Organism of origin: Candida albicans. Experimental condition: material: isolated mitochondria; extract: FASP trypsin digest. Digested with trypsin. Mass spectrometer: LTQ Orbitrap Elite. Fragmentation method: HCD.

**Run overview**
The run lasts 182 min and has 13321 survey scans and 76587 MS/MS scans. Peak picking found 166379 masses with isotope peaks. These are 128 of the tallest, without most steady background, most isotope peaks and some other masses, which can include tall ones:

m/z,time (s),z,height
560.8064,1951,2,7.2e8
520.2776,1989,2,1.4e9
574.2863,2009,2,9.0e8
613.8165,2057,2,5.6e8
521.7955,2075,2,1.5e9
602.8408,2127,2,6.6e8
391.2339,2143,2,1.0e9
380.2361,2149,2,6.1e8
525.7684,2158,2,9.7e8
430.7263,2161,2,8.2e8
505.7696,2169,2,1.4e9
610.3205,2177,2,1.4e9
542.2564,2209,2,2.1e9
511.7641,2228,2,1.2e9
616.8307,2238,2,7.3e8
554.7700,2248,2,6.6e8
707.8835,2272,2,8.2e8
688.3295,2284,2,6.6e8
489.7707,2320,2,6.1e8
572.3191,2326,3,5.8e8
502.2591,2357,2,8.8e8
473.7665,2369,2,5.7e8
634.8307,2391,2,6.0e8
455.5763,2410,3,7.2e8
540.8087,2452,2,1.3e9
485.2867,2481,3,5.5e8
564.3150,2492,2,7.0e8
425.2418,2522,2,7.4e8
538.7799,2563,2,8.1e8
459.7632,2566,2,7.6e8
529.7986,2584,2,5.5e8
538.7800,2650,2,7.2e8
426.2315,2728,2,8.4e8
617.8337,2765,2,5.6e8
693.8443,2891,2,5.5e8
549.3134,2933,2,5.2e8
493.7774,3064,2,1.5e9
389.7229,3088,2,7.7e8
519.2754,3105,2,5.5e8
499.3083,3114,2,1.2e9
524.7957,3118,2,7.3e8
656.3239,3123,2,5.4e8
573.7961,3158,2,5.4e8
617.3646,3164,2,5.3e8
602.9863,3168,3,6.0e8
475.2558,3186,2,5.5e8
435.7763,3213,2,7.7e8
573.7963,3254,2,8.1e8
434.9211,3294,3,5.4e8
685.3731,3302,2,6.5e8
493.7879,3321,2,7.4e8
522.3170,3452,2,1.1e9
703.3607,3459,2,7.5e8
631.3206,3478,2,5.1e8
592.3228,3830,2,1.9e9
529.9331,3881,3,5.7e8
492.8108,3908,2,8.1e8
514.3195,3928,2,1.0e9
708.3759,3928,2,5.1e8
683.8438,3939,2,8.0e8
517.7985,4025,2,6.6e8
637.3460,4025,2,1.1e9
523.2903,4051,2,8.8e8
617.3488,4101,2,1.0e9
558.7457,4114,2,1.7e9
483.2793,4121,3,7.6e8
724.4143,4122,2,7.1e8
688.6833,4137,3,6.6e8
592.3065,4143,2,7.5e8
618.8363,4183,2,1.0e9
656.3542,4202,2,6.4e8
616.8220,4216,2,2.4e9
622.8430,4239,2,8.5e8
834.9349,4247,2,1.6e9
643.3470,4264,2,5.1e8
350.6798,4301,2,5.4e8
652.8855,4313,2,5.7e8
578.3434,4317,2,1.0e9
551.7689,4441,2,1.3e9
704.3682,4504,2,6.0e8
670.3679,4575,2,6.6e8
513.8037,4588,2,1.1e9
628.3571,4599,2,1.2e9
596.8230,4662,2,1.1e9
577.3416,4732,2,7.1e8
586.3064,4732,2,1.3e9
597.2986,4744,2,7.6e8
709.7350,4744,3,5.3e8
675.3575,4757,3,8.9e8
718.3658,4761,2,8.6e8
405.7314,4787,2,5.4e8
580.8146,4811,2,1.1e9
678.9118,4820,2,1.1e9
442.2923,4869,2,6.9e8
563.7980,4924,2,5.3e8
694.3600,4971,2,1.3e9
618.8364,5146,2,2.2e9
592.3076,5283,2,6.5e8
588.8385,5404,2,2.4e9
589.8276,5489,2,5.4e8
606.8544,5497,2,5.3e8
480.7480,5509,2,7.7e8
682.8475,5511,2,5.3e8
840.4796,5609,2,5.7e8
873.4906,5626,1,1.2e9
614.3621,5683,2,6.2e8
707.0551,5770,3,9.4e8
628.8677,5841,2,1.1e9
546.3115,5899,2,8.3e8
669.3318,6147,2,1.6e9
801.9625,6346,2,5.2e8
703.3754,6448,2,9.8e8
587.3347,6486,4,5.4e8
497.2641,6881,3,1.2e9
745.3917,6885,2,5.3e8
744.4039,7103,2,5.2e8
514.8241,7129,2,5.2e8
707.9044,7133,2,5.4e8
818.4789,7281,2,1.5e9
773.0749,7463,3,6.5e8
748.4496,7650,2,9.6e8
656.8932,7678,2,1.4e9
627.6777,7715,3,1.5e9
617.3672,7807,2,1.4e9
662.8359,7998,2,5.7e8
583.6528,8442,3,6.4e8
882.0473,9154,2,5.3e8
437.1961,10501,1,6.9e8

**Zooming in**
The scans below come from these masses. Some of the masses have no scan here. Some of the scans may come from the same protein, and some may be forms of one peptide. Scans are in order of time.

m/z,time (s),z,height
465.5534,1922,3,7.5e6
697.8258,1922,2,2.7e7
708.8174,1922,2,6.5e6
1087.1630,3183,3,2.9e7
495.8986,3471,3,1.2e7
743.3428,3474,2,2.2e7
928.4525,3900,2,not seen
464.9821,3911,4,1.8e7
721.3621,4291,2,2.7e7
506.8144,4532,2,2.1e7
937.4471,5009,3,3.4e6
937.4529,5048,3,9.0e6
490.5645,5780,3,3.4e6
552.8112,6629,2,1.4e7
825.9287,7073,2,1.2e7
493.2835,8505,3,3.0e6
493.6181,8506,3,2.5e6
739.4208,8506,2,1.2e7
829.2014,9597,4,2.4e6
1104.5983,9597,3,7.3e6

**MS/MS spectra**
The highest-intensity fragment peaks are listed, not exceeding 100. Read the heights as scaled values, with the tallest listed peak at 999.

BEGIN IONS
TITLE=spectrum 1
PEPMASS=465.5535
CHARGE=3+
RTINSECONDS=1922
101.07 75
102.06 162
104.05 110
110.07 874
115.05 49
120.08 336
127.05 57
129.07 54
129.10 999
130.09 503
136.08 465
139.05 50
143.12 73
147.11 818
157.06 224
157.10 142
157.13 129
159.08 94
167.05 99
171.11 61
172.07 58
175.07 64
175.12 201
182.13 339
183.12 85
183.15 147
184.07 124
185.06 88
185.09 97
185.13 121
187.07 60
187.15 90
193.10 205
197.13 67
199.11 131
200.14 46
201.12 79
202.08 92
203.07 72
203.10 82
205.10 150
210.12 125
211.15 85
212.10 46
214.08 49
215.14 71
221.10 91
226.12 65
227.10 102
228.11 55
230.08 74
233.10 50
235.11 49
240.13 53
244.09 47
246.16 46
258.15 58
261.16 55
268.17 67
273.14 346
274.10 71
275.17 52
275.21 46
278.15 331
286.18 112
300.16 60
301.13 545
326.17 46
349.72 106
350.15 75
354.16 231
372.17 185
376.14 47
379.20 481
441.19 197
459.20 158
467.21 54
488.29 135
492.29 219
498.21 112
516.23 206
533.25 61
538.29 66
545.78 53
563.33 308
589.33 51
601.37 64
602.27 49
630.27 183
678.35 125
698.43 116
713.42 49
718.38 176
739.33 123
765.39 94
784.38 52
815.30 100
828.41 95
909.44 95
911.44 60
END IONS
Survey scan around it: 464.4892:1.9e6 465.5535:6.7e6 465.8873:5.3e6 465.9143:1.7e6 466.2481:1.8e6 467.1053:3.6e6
Plausible peptides:
1. HYASGNSDAITMK | secure, 99%
Ion assignments:
m/z 129.10: y1-H2O
m/z 110.07: immonium H
m/z 147.11: y1
m/z 301.13: b2
m/z 130.09: y1-NH3
m/z 379.20: y3
m/z 136.08: immonium Y
m/z 273.14: a2
m/z 278.15: y2
m/z 563.33: y5
m/z 354.16: b3-H2O
m/z 492.29: y4
m/z 516.23: b5
m/z 441.19: b4-H2O
m/z 372.17: b3
m/z 630.27: b6
m/z 459.20: b4
m/z 205.10: internal TM-CO
m/z 157.13: internal AI-CO
m/z 678.35: y6
m/z 184.07: internal NS-H2O
m/z 185.13: internal AI
m/z 286.18: internal AIT
m/z 498.21: b5-H2O
m/z 104.05: immonium M
m/z 815.30: b8-NH3
m/z 765.39: y7
m/z 159.08: internal AS
m/z 202.08: internal NS
m/z 187.15: internal IT-CO
m/z 185.06: internal SD-H2O
m/z 350.15: b7-H2O++
m/z 203.07: internal SD
m/z 274.10: internal SDA
m/z 215.14: internal IT
m/z 268.17: internal AIT-H2O
m/z 197.13: internal IT-H2O
m/z 175.07: internal SD-CO
m/z 300.16: internal DAI
m/z 187.07: internal DA
m/z 172.07: internal GN
m/z 233.10: internal TM
m/z 235.11: internal YA
m/z 602.27: a6

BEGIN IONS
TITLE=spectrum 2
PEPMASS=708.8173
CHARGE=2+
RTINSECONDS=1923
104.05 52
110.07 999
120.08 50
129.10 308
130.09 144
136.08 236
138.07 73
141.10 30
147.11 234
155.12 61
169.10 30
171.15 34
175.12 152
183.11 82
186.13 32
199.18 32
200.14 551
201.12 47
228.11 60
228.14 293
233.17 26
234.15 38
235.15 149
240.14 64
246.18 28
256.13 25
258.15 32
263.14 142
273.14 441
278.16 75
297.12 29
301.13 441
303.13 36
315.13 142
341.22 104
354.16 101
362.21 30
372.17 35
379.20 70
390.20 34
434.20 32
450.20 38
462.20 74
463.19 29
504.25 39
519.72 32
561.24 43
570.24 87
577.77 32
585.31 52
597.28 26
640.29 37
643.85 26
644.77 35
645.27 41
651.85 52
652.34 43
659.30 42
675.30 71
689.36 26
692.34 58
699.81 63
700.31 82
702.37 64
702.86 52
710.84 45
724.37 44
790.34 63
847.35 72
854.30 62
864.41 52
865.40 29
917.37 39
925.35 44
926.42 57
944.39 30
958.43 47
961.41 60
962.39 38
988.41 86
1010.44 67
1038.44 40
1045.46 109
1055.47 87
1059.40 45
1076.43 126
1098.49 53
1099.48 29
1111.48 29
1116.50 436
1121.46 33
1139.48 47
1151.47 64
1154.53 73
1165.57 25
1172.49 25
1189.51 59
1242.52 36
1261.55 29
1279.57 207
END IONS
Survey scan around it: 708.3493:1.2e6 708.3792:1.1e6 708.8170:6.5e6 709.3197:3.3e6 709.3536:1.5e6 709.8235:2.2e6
Relative to scan 1, this peptide measures about 21.98 Da heavier. Shared peaks include that scan's b2, b3, y1, y2 and y3.
Plausible peptides:
1. HYASGNSDAITMK with a sodium ion in place of a proton (+21.982 Da) (unlocalised) | probable, 90%
Ion assignments:
m/z 110.07: immonium H
m/z 273.14: a2
m/z 301.13: b2
m/z 1116.50: y11
m/z 129.10: y1-H2O
m/z 136.08: immonium Y
m/z 147.11: y1
m/z 1279.57: y12
m/z 130.09: y1-NH3
m/z 1045.46: y10
m/z 354.16: b3-H2O
m/z 570.24: b11++
m/z 700.31: parent-H2O++ M+1
m/z 278.16: y2
m/z 379.20: y3
m/z 1010.44: a10
m/z 699.81: parent-H2O++
m/z 854.30: b8
m/z 1098.49: y11-H2O
m/z 104.05: immonium M
m/z 958.43: y9
m/z 1139.48: b11
m/z 925.35: b9
m/z 561.24: b11-H2O++
m/z 1038.44: b10
m/z 640.29: y12++
m/z 372.17: b3
m/z 1121.46: b11-H2O
m/z 519.72: b10++
m/z 1099.48: y11-NH3
m/z 1261.55: y12-H2O

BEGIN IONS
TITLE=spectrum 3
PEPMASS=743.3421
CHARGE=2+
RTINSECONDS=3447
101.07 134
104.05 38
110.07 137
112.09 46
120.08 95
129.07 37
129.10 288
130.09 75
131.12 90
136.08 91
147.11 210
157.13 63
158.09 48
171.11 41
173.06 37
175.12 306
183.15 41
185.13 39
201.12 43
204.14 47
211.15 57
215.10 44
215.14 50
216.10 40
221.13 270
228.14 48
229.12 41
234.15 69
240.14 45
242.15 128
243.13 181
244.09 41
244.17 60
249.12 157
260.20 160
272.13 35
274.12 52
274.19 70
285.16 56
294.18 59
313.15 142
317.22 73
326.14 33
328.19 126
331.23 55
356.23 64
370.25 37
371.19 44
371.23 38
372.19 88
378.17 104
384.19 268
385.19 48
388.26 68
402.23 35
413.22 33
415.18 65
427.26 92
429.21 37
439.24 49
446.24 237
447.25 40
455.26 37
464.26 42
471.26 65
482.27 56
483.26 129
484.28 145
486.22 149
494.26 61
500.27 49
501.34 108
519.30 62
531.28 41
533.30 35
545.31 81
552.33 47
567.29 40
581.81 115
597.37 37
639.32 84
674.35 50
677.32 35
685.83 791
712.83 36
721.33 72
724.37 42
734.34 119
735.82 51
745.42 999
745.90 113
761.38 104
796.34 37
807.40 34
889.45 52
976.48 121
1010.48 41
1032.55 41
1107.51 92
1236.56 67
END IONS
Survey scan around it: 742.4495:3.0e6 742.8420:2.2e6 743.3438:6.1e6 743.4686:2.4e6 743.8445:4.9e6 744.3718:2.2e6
Plausible peptides:
1. TFEMSQSEVPSSR with an M+1 precursor | secure, 99%
Ion assignments:
m/z 175.12: y1
m/z 221.13: a2
m/z 446.24: y4
m/z 249.12: b2
m/z 101.07: immonium Q
m/z 976.48: y9
m/z 734.34: parent-NH3++
m/z 761.38: y7
m/z 378.17: b3
m/z 120.08: immonium F
m/z 1107.51: y10
m/z 372.19: y7-H2O++
m/z 545.31: y5
m/z 1236.56: y11
m/z 889.45: y8
m/z 674.35: y6
m/z 158.09: y1-NH3
m/z 112.09: immonium R-NH3
m/z 371.19: internal VPSS
m/z 104.05: immonium M
m/z 429.21: y4-NH3
m/z 272.13: internal PSS

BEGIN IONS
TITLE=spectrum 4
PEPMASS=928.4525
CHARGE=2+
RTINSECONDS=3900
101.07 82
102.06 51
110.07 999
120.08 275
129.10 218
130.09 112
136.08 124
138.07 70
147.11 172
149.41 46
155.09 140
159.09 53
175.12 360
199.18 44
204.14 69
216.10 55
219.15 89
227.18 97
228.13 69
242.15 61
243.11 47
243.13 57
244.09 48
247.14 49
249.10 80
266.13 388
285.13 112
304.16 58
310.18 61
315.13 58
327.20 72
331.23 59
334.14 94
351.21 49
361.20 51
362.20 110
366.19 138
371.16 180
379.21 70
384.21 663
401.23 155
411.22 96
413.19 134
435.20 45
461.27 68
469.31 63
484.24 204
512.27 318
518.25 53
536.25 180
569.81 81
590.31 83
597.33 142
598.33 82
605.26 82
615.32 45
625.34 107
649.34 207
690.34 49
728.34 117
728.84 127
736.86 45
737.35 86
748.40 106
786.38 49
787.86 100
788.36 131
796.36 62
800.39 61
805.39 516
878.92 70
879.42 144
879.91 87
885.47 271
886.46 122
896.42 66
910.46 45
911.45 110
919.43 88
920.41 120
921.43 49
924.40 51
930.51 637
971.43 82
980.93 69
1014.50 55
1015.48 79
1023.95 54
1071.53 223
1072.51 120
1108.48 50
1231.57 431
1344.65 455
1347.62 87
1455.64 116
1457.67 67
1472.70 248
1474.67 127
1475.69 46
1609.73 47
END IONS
Plausible peptides:
1. VFHQLC[Carbamidomethyl]GEHVLTMER | secure, 99%
Ion assignments:
m/z 110.07: immonium H
m/z 384.21: b3
m/z 805.39: y13++
m/z 1344.65: y11
m/z 1231.57: y10
m/z 266.13: internal HQ
m/z 175.12: y1
m/z 512.27: b4
m/z 120.08: immonium F
m/z 885.47: y7
m/z 1472.70: y12
m/z 1071.53: y9
m/z 649.34: y5
m/z 536.25: y4
m/z 879.42: y14++ M+1
m/z 366.19: b3-H2O
m/z 413.19: b7-NH3++
m/z 728.84: y12-NH3++ M+1
m/z 728.34: y12-NH3++
m/z 285.13: internal FH
m/z 625.34: b5
m/z 748.40: y6
m/z 219.15: a2
m/z 919.43: parent-H2O++
m/z 971.43: b8
m/z 101.07: immonium Q
m/z 878.92: y14++
m/z 796.36: y13-H2O++
m/z 242.15: internal QL
m/z 304.16: y2
m/z 1014.50: y8
m/z 102.06: immonium E
m/z 1108.48: b9
m/z 247.14: b2
m/z 1609.73: y13
m/z 736.86: y12++
m/z 435.20: y3

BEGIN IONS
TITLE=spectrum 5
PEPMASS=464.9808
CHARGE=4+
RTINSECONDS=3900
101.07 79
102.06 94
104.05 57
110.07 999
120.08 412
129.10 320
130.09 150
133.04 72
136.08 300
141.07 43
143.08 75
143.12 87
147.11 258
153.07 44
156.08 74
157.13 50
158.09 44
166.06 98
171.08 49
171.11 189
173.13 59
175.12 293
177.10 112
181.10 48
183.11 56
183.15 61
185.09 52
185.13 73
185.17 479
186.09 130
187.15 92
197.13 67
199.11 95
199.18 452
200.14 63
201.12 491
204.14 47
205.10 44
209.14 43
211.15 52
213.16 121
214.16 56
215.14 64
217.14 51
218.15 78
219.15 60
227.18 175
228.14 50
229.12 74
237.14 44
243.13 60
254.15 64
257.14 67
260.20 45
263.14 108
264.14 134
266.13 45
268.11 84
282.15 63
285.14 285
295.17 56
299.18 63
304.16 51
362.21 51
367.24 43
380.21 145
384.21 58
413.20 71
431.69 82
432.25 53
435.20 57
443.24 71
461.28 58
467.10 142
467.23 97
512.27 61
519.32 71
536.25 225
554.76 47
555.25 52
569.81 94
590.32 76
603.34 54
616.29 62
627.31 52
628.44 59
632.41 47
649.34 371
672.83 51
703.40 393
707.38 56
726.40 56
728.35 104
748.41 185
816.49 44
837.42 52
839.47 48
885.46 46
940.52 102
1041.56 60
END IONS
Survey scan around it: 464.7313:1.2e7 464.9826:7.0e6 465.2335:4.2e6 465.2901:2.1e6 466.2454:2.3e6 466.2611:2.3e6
Plausible peptides:
1. VFHQLC[Carbamidomethyl]GEHVLTMER with an M+1 precursor | secure, 99%
Ion assignments:
m/z 110.07: immonium H
m/z 120.08: immonium F
m/z 649.34: y5
m/z 175.12: y1
m/z 536.25: y4
m/z 748.41: y6
m/z 728.35: y12-NH3++
m/z 102.06: immonium E
m/z 101.07: immonium Q
m/z 133.04: immonium C(cam)
m/z 413.20: b7-NH3++
m/z 443.24: y7++
m/z 616.29: y10++
m/z 219.15: a2
m/z 384.21: b3
m/z 104.05: immonium M
m/z 435.20: y3
m/z 555.25: b9++ M+1
m/z 304.16: y2
m/z 672.83: y11++
m/z 554.76: b9++
m/z 885.46: y7
m/z 158.09: y1-NH3

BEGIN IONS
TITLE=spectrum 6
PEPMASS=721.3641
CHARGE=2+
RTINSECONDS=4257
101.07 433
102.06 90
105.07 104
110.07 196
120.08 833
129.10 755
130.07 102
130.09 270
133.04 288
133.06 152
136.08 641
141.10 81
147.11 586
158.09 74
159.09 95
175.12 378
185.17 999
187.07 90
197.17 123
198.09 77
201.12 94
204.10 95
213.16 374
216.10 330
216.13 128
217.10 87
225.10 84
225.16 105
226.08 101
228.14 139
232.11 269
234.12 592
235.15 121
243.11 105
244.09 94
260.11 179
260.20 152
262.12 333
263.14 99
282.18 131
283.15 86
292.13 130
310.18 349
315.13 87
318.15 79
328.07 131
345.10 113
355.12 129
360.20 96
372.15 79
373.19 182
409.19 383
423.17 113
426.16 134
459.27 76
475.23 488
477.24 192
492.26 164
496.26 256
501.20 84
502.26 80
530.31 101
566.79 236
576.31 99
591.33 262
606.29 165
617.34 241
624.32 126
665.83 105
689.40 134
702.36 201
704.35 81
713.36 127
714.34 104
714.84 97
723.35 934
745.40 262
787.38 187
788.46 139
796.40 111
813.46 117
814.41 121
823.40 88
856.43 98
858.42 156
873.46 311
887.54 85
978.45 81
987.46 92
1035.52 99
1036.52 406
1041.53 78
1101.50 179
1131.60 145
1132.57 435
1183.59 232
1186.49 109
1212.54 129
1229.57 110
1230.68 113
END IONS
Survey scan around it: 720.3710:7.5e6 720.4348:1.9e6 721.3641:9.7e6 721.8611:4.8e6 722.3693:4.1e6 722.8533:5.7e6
Plausible peptides:
1. IVQNEAYQWYK | secure, 99%
Ion assignments:
m/z 185.17: a2
m/z 129.10: y1-H2O
m/z 136.08: immonium Y
m/z 147.11: y1
m/z 101.07: immonium Q
m/z 213.16: b2
m/z 310.18: y2
m/z 130.09: y1-NH3
m/z 496.26: y3
m/z 787.38: y5
m/z 1101.50: y8
m/z 606.29: y9-H2O++
m/z 858.42: y6
m/z 1212.54: y9-NH3
m/z 624.32: y4
m/z 1229.57: y9
m/z 159.09: immonium W
m/z 987.46: y7
m/z 102.06: immonium E
m/z 315.13: internal NEA
m/z 372.15: internal QNE

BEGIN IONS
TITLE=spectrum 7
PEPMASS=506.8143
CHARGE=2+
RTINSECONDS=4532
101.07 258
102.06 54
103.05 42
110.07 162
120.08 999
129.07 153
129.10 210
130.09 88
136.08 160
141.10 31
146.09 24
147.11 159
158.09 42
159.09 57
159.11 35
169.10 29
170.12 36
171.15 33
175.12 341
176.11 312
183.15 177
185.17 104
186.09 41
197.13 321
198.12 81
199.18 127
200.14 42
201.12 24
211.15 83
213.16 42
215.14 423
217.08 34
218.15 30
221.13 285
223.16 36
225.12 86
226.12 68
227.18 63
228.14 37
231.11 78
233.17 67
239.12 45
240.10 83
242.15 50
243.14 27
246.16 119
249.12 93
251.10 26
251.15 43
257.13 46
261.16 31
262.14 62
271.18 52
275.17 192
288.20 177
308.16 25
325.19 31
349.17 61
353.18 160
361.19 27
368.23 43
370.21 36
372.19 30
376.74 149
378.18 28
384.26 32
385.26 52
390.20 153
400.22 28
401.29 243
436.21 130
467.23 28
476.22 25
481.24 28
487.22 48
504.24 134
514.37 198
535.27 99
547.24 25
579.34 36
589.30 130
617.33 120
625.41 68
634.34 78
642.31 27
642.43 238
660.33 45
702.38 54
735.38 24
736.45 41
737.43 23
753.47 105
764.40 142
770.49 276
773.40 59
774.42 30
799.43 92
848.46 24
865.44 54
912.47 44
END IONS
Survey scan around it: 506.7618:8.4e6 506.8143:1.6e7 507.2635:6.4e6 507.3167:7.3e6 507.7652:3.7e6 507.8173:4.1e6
Plausible peptides:
1. EIQQILLR | favoured, 65%
2. ELQQLLLR | outside chance, 35%
Ion assignments, assuming the first:
m/z 215.14: a2
m/z 175.12: y1
m/z 770.49: y6
m/z 101.07: immonium Q
m/z 401.29: y3
m/z 642.43: y5
m/z 514.37: y4
m/z 288.20: y2
m/z 353.18: b3-H2O
m/z 753.47: y6-NH3
m/z 225.12: b2-H2O
m/z 625.41: y5-NH3
m/z 102.06: a1
m/z 271.18: y2-NH3
m/z 158.09: y1-NH3
m/z 370.21: internal IQQ
m/z 384.26: y3-NH3
m/z 481.24: b4-H2O
m/z 243.14: b2
Probable co-eluting peptide: SDDKTLLIVVSSDK/3 at m/z 507.28, with y1 147.11, y2 262.14, y3 349.17, y4 436.21, y5 535.27, y6 634.34, b6 660.33

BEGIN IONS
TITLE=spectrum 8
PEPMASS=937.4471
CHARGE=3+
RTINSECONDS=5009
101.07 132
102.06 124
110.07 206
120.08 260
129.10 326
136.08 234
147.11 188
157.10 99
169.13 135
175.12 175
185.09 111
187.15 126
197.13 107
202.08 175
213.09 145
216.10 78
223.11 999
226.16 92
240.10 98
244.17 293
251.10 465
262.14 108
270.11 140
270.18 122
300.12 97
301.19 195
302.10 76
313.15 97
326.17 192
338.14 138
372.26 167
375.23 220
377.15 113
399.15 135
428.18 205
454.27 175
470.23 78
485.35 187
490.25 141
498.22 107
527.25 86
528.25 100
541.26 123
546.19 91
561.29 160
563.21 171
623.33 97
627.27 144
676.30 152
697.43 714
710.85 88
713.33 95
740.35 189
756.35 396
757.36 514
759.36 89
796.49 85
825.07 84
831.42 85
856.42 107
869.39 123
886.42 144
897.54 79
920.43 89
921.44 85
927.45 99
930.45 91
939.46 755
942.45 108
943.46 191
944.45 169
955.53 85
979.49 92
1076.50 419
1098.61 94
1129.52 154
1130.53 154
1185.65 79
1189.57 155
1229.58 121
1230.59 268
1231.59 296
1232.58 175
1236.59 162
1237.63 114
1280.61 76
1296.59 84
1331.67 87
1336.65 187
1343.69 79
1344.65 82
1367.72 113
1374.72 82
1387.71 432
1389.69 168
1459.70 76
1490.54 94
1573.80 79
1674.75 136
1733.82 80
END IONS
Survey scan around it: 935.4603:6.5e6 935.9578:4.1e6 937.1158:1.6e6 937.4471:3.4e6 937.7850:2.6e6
Plausible peptides: unassigned

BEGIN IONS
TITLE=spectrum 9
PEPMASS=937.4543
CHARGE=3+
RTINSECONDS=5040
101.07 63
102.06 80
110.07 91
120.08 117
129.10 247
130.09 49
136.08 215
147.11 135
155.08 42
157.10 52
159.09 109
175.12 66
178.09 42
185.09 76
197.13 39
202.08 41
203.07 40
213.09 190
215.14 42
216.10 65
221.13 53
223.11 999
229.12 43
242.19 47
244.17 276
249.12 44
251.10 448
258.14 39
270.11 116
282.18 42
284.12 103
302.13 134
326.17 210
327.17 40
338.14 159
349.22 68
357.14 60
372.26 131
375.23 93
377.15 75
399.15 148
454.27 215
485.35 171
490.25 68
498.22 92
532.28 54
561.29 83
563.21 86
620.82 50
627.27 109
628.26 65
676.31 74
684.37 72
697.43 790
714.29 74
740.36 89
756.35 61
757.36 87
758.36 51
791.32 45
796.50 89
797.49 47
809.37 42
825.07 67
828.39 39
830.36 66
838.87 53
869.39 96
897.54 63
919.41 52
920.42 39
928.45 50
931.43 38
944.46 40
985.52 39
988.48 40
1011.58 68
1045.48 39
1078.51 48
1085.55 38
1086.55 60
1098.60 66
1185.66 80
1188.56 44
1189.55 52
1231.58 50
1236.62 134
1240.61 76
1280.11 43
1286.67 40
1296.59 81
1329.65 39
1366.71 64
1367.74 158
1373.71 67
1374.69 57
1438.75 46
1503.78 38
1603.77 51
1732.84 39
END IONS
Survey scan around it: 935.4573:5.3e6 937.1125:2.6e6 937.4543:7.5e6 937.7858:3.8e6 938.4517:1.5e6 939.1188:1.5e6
Plausible peptides:
1. SYSPGDEVELETESTSSNTVPDIKPK with an M+1 precursor | secure, 99%
Ion assignments:
m/z 223.11: a2
m/z 697.43: y6
m/z 251.10: b2
m/z 244.17: y2
m/z 129.10: y1-H2O
m/z 136.08: immonium Y
m/z 454.27: internal PDIK
m/z 326.17: internal PDI
m/z 213.09: internal PD
m/z 485.35: y4
m/z 338.14: b3
m/z 399.15: internal PGDE
m/z 147.11: y1
m/z 1236.62: y23++
m/z 372.26: y3
m/z 270.11: internal PGD
m/z 627.27: internal PGDEVE
m/z 498.22: internal PGDEV
m/z 796.50: y7
m/z 1185.66: y11
m/z 102.06: immonium E
m/z 185.09: internal SP
m/z 349.22: y6++
m/z 1011.58: y9
m/z 1373.71: y13
m/z 1098.60: y10
m/z 216.10: internal NT
m/z 897.54: y8
m/z 357.14: internal SPGD
m/z 157.10: internal SP-CO
m/z 130.09: y1-NH3
m/z 242.19: internal IK
m/z 229.12: internal EV
m/z 1280.11: y24++
m/z 155.08: internal PG
m/z 202.08: internal SN
m/z 1286.67: y12
m/z 1732.84: y16
m/z 197.13: internal VP
m/z 931.43: parent-NH3+++

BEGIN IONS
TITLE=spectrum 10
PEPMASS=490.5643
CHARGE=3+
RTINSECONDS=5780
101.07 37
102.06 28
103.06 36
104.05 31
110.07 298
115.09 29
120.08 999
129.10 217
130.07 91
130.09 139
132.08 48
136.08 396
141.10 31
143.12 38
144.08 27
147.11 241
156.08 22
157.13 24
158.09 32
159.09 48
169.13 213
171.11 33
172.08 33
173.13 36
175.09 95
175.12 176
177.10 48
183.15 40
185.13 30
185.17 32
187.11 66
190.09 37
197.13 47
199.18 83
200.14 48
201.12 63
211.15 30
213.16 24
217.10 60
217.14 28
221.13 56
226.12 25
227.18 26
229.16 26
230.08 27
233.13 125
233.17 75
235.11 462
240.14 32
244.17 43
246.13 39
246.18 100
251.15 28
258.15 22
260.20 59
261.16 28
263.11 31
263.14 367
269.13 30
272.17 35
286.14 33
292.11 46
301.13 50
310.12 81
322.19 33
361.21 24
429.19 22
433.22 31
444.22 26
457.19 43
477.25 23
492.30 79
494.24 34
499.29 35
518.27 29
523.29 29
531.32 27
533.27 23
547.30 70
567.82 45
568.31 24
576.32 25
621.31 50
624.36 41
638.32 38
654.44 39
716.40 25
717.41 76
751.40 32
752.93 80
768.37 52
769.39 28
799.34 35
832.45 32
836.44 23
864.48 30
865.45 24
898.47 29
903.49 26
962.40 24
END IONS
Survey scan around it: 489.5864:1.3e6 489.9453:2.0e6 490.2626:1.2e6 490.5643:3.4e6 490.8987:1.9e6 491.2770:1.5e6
Plausible peptides:
1. DFGDHFIDNYVK | secure, 99%
Ion assignments:
m/z 120.08: immonium F
m/z 235.11: a2
m/z 136.08: immonium Y
m/z 110.07: immonium H
m/z 147.11: y1
m/z 129.10: y1-H2O
m/z 130.09: y1-NH3
m/z 246.18: y2
m/z 310.12: internal GDH
m/z 457.19: internal FGDH
m/z 638.32: y5
m/z 751.40: y6
m/z 263.11: b2
m/z 518.27: y8++
m/z 898.47: y7
m/z 523.29: y4
m/z 229.16: y2-NH3

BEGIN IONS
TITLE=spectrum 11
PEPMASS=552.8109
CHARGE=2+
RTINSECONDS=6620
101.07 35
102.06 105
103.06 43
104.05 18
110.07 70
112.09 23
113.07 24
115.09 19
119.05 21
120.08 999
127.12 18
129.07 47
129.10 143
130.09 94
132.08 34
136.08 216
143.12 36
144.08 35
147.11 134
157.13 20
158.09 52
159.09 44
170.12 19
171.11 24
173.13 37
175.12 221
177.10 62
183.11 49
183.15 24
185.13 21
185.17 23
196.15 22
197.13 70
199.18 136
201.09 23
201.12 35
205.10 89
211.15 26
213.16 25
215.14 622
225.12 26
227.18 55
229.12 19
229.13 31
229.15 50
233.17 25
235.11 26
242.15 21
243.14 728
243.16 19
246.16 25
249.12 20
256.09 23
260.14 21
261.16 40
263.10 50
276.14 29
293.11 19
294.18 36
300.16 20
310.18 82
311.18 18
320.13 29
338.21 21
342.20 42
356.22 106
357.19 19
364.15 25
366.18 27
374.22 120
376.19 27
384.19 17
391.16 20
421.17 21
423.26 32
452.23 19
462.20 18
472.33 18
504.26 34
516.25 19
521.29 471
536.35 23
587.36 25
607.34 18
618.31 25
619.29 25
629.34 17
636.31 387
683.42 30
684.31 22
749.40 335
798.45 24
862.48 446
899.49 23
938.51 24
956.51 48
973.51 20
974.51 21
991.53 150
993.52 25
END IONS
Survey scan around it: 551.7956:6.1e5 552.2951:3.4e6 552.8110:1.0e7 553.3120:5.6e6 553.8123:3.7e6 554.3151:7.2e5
Plausible peptides:
1. IELLDFGAAR | secure, 99%
Ion assignments:
m/z 120.08: immonium F
m/z 243.14: b2
m/z 215.14: a2
m/z 521.29: y5
m/z 862.48: y8
m/z 636.31: y6
m/z 749.40: y7
m/z 175.12: y1
m/z 991.53: y9
m/z 199.18: internal LL-CO
m/z 374.22: y4
m/z 356.22: b3
m/z 102.06: immonium E
m/z 205.10: internal FG
m/z 177.10: internal FG-CO
m/z 227.18: internal LL
m/z 158.09: y1-NH3
m/z 263.10: internal DF
m/z 129.07: internal GA
m/z 342.20: internal LLD
m/z 201.12: internal LD-CO
m/z 101.07: internal GA-CO
m/z 504.26: y5-NH3
m/z 229.13: y2-NH3
m/z 320.13: internal DFG
m/z 276.14: internal FGA
m/z 376.19: internal LDF
m/z 225.12: b2-H2O
m/z 235.11: internal DF-CO
m/z 619.29: y6-NH3
m/z 246.16: y2
m/z 112.09: immonium R-NH3
m/z 974.51: y9-NH3
m/z 338.21: b3-H2O
m/z 973.51: y9-H2O
m/z 391.16: internal DFGA
m/z 229.12: internal LD
m/z 357.19: y4-NH3

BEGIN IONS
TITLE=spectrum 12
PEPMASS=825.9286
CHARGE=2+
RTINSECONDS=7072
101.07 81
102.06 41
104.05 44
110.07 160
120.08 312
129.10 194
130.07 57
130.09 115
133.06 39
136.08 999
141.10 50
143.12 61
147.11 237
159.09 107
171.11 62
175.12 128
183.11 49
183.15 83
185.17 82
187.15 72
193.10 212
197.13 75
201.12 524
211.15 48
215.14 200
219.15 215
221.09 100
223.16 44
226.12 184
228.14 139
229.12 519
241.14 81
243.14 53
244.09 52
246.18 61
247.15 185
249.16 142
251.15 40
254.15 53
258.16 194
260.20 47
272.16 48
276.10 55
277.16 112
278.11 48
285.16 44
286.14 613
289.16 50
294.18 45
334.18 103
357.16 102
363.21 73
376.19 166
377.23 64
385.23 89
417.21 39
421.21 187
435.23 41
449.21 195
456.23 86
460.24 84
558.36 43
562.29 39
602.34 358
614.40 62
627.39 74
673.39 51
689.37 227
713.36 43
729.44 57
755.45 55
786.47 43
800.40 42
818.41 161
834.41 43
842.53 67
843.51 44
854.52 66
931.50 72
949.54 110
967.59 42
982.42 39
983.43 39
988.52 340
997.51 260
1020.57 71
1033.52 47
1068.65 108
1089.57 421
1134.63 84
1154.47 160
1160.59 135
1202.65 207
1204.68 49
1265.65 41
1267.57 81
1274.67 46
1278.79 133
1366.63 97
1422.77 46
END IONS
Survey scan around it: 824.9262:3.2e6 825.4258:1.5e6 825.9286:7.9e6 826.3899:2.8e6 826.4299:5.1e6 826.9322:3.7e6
Plausible peptides:
1. DLGYLTGLESPQMVK | secure, 99%
Ion assignments:
m/z 136.08: immonium Y
m/z 286.14: b3
m/z 201.12: a2
m/z 229.12: b2
m/z 1089.57: y10
m/z 602.34: y5
m/z 988.52: y9
m/z 147.11: y1
m/z 689.37: y6
m/z 193.10: internal GY-CO
m/z 1202.65: y11
m/z 215.14: internal LT
m/z 449.21: b4
m/z 129.10: y1-H2O
m/z 421.21: a4
m/z 226.12: internal PQ
m/z 818.41: y7
m/z 249.16: internal YL-CO
m/z 130.09: y1-NH3
m/z 277.16: internal YL
m/z 334.18: internal LGY
m/z 357.16: internal PQM
m/z 221.09: internal GY
m/z 456.23: internal PQMV
m/z 101.07: immonium Q
m/z 197.13: internal LT-H2O
m/z 187.15: internal LT-CO
m/z 931.50: y8
m/z 171.11: internal LG
m/z 246.18: y2
m/z 143.12: internal LG-CO
m/z 243.14: internal LE
m/z 254.15: internal LTG-H2O
m/z 272.16: internal LTG
m/z 104.05: immonium M
m/z 800.40: y7-H2O
m/z 102.06: immonium E
m/z 435.23: internal GYLT
m/z 562.29: b5
Probable co-eluting peptide: INGSPITLVQPEILR/2 at m/z 825.49, with y1 175.12, b2 228.14, b3 285.16, y5 627.39, y6 755.45, y7 854.52, y8 967.59, y9 1068.65, y11 1278.79

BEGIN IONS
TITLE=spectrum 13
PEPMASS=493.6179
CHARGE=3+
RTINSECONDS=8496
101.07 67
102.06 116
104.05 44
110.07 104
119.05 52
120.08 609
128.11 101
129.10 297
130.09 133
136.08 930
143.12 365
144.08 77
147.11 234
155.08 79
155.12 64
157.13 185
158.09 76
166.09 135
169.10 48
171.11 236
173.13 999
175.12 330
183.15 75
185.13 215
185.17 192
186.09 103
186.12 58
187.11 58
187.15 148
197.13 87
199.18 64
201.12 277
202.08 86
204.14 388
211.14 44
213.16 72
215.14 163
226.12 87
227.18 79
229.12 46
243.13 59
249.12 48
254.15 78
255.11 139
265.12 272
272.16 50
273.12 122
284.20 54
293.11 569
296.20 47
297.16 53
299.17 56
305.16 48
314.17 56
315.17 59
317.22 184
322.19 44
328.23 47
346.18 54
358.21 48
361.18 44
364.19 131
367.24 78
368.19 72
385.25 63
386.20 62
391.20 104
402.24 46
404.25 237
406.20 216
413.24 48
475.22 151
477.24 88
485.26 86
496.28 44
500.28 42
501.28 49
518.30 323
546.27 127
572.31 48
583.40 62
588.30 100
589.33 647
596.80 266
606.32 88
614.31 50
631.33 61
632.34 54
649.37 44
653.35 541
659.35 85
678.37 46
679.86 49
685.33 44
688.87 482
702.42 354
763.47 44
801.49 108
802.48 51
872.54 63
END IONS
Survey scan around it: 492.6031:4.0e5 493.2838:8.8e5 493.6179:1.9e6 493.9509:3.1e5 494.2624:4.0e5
Plausible peptides:
1. SIYELAVIANSLGK with an M+1 precursor | secure, 99%
Ion assignments:
m/z 173.13: a2
m/z 136.08: immonium Y
m/z 589.33: y6
m/z 204.14: y2
m/z 702.42: y7
m/z 518.30: y5
m/z 129.10: y1-H2O
m/z 201.12: b2
m/z 404.25: y4
m/z 147.11: y1
m/z 406.20: internal IYE
m/z 317.22: y3
m/z 475.22: b4-H2O
m/z 255.11: internal ANS-H2O
m/z 130.09: y1-NH3
m/z 364.19: b3
m/z 273.12: internal ANS
m/z 102.06: immonium E
m/z 801.49: y8
m/z 588.30: b5-H2O
m/z 606.32: b5
m/z 477.24: internal YELA
m/z 659.35: b6-H2O
m/z 386.20: internal IANS
m/z 315.17: internal NSL
m/z 187.11: y2-NH3
m/z 186.12: y2-H2O
m/z 299.17: internal IAN
m/z 314.17: internal ELA
m/z 346.18: b3-H2O
m/z 284.20: internal LAV
m/z 297.16: internal NSL-H2O
m/z 572.31: y6-NH3
m/z 413.24: internal ELAV

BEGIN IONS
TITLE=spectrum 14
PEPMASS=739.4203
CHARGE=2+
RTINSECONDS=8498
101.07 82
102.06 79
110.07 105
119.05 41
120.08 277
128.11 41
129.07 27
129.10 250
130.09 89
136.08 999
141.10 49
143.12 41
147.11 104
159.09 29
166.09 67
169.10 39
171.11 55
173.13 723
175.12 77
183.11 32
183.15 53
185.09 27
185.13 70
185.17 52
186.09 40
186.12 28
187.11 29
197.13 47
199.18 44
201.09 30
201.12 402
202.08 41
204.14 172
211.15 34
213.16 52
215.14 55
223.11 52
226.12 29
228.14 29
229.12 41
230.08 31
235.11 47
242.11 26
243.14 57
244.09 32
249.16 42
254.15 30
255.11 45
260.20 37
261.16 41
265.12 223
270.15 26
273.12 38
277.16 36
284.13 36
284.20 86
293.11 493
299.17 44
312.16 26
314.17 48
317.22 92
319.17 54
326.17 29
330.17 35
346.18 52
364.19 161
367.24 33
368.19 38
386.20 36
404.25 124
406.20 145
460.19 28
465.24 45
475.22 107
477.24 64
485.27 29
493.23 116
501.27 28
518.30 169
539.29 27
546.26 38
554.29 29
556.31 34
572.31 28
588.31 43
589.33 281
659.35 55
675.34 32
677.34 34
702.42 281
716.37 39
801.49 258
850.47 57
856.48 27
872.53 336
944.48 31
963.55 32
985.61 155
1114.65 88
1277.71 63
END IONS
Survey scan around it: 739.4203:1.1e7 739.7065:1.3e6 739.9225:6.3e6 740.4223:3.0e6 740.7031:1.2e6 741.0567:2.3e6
Plausible peptides:
1. SIYELAVIANSLGK | secure, 99%
Ion assignments:
m/z 136.08: immonium Y
m/z 173.13: a2
m/z 293.11: internal YE
m/z 201.12: b2
m/z 872.53: y9
m/z 589.33: y6
m/z 702.42: y7
m/z 801.49: y8
m/z 129.10: y1-H2O
m/z 265.12: internal YE-CO
m/z 204.14: y2
m/z 518.30: y5
m/z 364.19: b3
m/z 985.61: y10
m/z 406.20: internal IYE
m/z 404.25: y4
m/z 493.23: b4
m/z 475.22: b4-H2O
m/z 147.11: y1
m/z 317.22: y3
m/z 130.09: y1-NH3
m/z 1114.65: y11
m/z 284.20: internal LAV
m/z 102.06: immonium E
m/z 185.13: internal LA
m/z 477.24: internal YELA
m/z 1277.71: y12
m/z 243.14: internal EL
m/z 215.14: internal EL-CO
m/z 659.35: b6-H2O
m/z 171.11: internal AV
m/z 346.18: b3-H2O
m/z 185.17: internal VI-CO
m/z 213.16: internal VI
m/z 314.17: internal ELA
m/z 255.11: internal ANS-H2O
m/z 465.24: a4
m/z 299.17: internal IAN
m/z 588.31: b5-H2O
m/z 249.16: internal IY-CO
m/z 143.12: internal AV-CO
m/z 202.08: internal NS
m/z 186.09: internal AN
m/z 273.12: internal ANS
m/z 386.20: internal IANS
m/z 277.16: internal IY
m/z 183.11: b2-H2O
m/z 187.11: y2-NH3
m/z 572.31: y6-NH3
m/z 186.12: y2-H2O
m/z 501.27: y5-NH3

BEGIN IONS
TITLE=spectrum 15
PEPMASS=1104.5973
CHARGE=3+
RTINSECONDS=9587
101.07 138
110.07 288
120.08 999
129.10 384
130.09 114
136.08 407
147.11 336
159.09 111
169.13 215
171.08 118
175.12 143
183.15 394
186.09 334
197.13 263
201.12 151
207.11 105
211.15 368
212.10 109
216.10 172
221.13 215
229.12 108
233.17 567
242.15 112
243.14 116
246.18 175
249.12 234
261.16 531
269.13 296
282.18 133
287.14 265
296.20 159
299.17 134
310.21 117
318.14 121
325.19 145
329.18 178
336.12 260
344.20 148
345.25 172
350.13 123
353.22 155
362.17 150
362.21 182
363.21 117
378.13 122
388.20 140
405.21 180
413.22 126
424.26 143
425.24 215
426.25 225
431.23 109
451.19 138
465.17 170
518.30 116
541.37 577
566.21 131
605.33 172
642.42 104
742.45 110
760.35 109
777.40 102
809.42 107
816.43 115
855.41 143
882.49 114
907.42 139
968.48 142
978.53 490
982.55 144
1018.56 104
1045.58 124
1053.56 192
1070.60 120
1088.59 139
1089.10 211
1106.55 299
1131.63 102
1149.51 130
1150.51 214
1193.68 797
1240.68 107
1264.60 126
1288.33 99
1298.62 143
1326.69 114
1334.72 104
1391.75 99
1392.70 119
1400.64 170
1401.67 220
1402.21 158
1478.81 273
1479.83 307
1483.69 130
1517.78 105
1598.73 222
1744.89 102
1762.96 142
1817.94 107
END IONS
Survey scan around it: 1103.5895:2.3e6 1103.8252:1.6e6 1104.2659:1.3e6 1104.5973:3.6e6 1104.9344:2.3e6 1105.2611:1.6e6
Plausible peptides:
1. LFTSFDDVPIAAASIGQVHTAVAEDLTPVVVK with an M+1 precursor | probable, 90%
Ion assignments:
m/z 120.08: immonium F
m/z 1193.68: y24++
m/z 541.37: y5
m/z 233.17: a2
m/z 261.16: b2
m/z 129.10: y1-H2O
m/z 147.11: y1
m/z 110.07: immonium H
m/z 1478.81: y14
m/z 425.24: internal DVPI
m/z 1089.10: y22++ M+1
m/z 1053.56: y10-NH3
m/z 362.21: b3
m/z 329.18: internal ASIG
m/z 246.18: y2
m/z 345.25: y3
m/z 465.17: internal SFDD
m/z 296.20: internal PVV
m/z 353.22: internal PIAA
m/z 344.20: b3-H2O
m/z 982.55: y9-NH3
m/z 424.26: internal PIAAA
m/z 1762.96: y17
m/z 1088.59: y22++
m/z 907.42: b8-H2O
m/z 451.19: internal TSFD
m/z 101.07: immonium Q
m/z 299.17: internal IGQ
m/z 282.18: internal PIA
m/z 350.13: internal SFD
m/z 378.13: internal FDD
m/z 1070.60: y10
m/z 310.21: internal VPI
m/z 130.09: y1-NH3
m/z 242.15: internal AVA
m/z 431.23: b4-H2O
m/z 642.42: y6

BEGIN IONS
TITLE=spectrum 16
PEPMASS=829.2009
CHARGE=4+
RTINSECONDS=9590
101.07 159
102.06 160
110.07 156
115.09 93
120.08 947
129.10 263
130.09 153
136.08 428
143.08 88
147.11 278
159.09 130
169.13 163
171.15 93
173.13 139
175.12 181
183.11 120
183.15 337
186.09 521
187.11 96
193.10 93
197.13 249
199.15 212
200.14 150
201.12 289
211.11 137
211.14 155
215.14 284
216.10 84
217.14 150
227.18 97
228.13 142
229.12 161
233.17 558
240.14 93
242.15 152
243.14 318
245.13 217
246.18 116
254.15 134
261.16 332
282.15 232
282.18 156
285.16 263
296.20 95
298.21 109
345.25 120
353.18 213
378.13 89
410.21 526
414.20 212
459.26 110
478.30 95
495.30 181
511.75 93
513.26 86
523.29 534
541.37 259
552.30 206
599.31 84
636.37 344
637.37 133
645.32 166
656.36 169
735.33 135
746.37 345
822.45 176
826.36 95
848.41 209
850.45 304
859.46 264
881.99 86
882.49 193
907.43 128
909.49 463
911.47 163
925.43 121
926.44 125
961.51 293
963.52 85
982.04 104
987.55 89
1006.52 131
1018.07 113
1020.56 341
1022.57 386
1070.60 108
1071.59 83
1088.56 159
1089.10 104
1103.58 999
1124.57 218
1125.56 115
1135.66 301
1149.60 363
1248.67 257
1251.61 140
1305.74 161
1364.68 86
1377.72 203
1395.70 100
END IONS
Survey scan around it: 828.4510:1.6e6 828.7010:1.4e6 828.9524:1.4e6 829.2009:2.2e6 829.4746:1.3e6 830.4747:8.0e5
Plausible peptides:
1. LFTSFDDVPIAAASIGQVHTAVAEDLTPVVVK with an M+3 precursor | probable, 85%
2. LFTSFDDVPIAAASIGQ[Deamidated]VHTAVAEDLTPVVVK with an M+2 precursor | outside chance, 5%
Ion assignments, assuming the first:
m/z 120.08: immonium F
m/z 233.17: a2
m/z 261.16: b2
m/z 147.11: y1
m/z 129.10: y1-H2O
m/z 541.37: y5
m/z 882.49: y17++ M+1
m/z 102.06: immonium E
m/z 101.07: immonium Q
m/z 110.07: immonium H
m/z 130.09: y1-NH3
m/z 173.13: y3++
m/z 907.43: b8-H2O
m/z 926.44: b8 M+1
m/z 925.43: b8
m/z 345.25: y3
m/z 246.18: y2
m/z 1070.60: y10
m/z 982.04: y19++
m/z 826.36: b7
m/z 881.99: y17++

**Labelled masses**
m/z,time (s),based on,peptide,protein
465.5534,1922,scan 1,HYASGNSDAITMK,ABC1
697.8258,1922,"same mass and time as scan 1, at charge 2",HYASGNSDAITMK,ABC1
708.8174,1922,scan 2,"HYASGNSDAITMK and a sodium ion in place of a proton (+21.982 Da), position not fixed by the fragments",ABC1
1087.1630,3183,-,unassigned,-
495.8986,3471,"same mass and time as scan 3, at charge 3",TFEMSQSEVPSSR with an M+1 precursor,ABC1
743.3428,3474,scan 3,TFEMSQSEVPSSR with an M+1 precursor,ABC1
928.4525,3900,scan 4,VFHQLC[Carbamidomethyl]GEHVLTMER,ABC1
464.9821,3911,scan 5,VFHQLC[Carbamidomethyl]GEHVLTMER with an M+1 precursor,ABC1
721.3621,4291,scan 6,IVQNEAYQWYK,ABC1
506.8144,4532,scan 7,EIQQILLR (I or L uncertain),ABC1
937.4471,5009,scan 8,unassigned,-
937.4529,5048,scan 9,SYSPGDEVELETESTSSNTVPDIKPK with an M+1 precursor,ABC1
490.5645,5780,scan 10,DFGDHFIDNYVK,ABC1
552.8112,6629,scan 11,IELLDFGAAR,ABC1
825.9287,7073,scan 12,DLGYLTGLESPQMVK,ABC1
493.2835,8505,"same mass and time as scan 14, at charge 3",SIYELAVIANSLGK,ABC1
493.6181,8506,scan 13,SIYELAVIANSLGK with an M+1 precursor,ABC1
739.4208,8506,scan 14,SIYELAVIANSLGK,ABC1
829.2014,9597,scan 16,LFTSFDDVPIAAASIGQVHTAVAEDLTPVVVK with an M+3 precursor,ABC1
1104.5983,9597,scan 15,LFTSFDDVPIAAASIGQVHTAVAEDLTPVVVK with an M+1 precursor,ABC1

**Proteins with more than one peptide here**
- Scans 1, 2, 3, 4, 5, 6, 7, 9, 10, 11, 12, 13, 14, 15 and 16: 11 peptides of Protein kinase (ABC1, A0A1D8PCI9). These scans cover residues 6-19, 27-37, 94-119, 123-135, 160-172, 213-220, 249-280, 355-369, 424-445 and 464-478 of its 566 residues.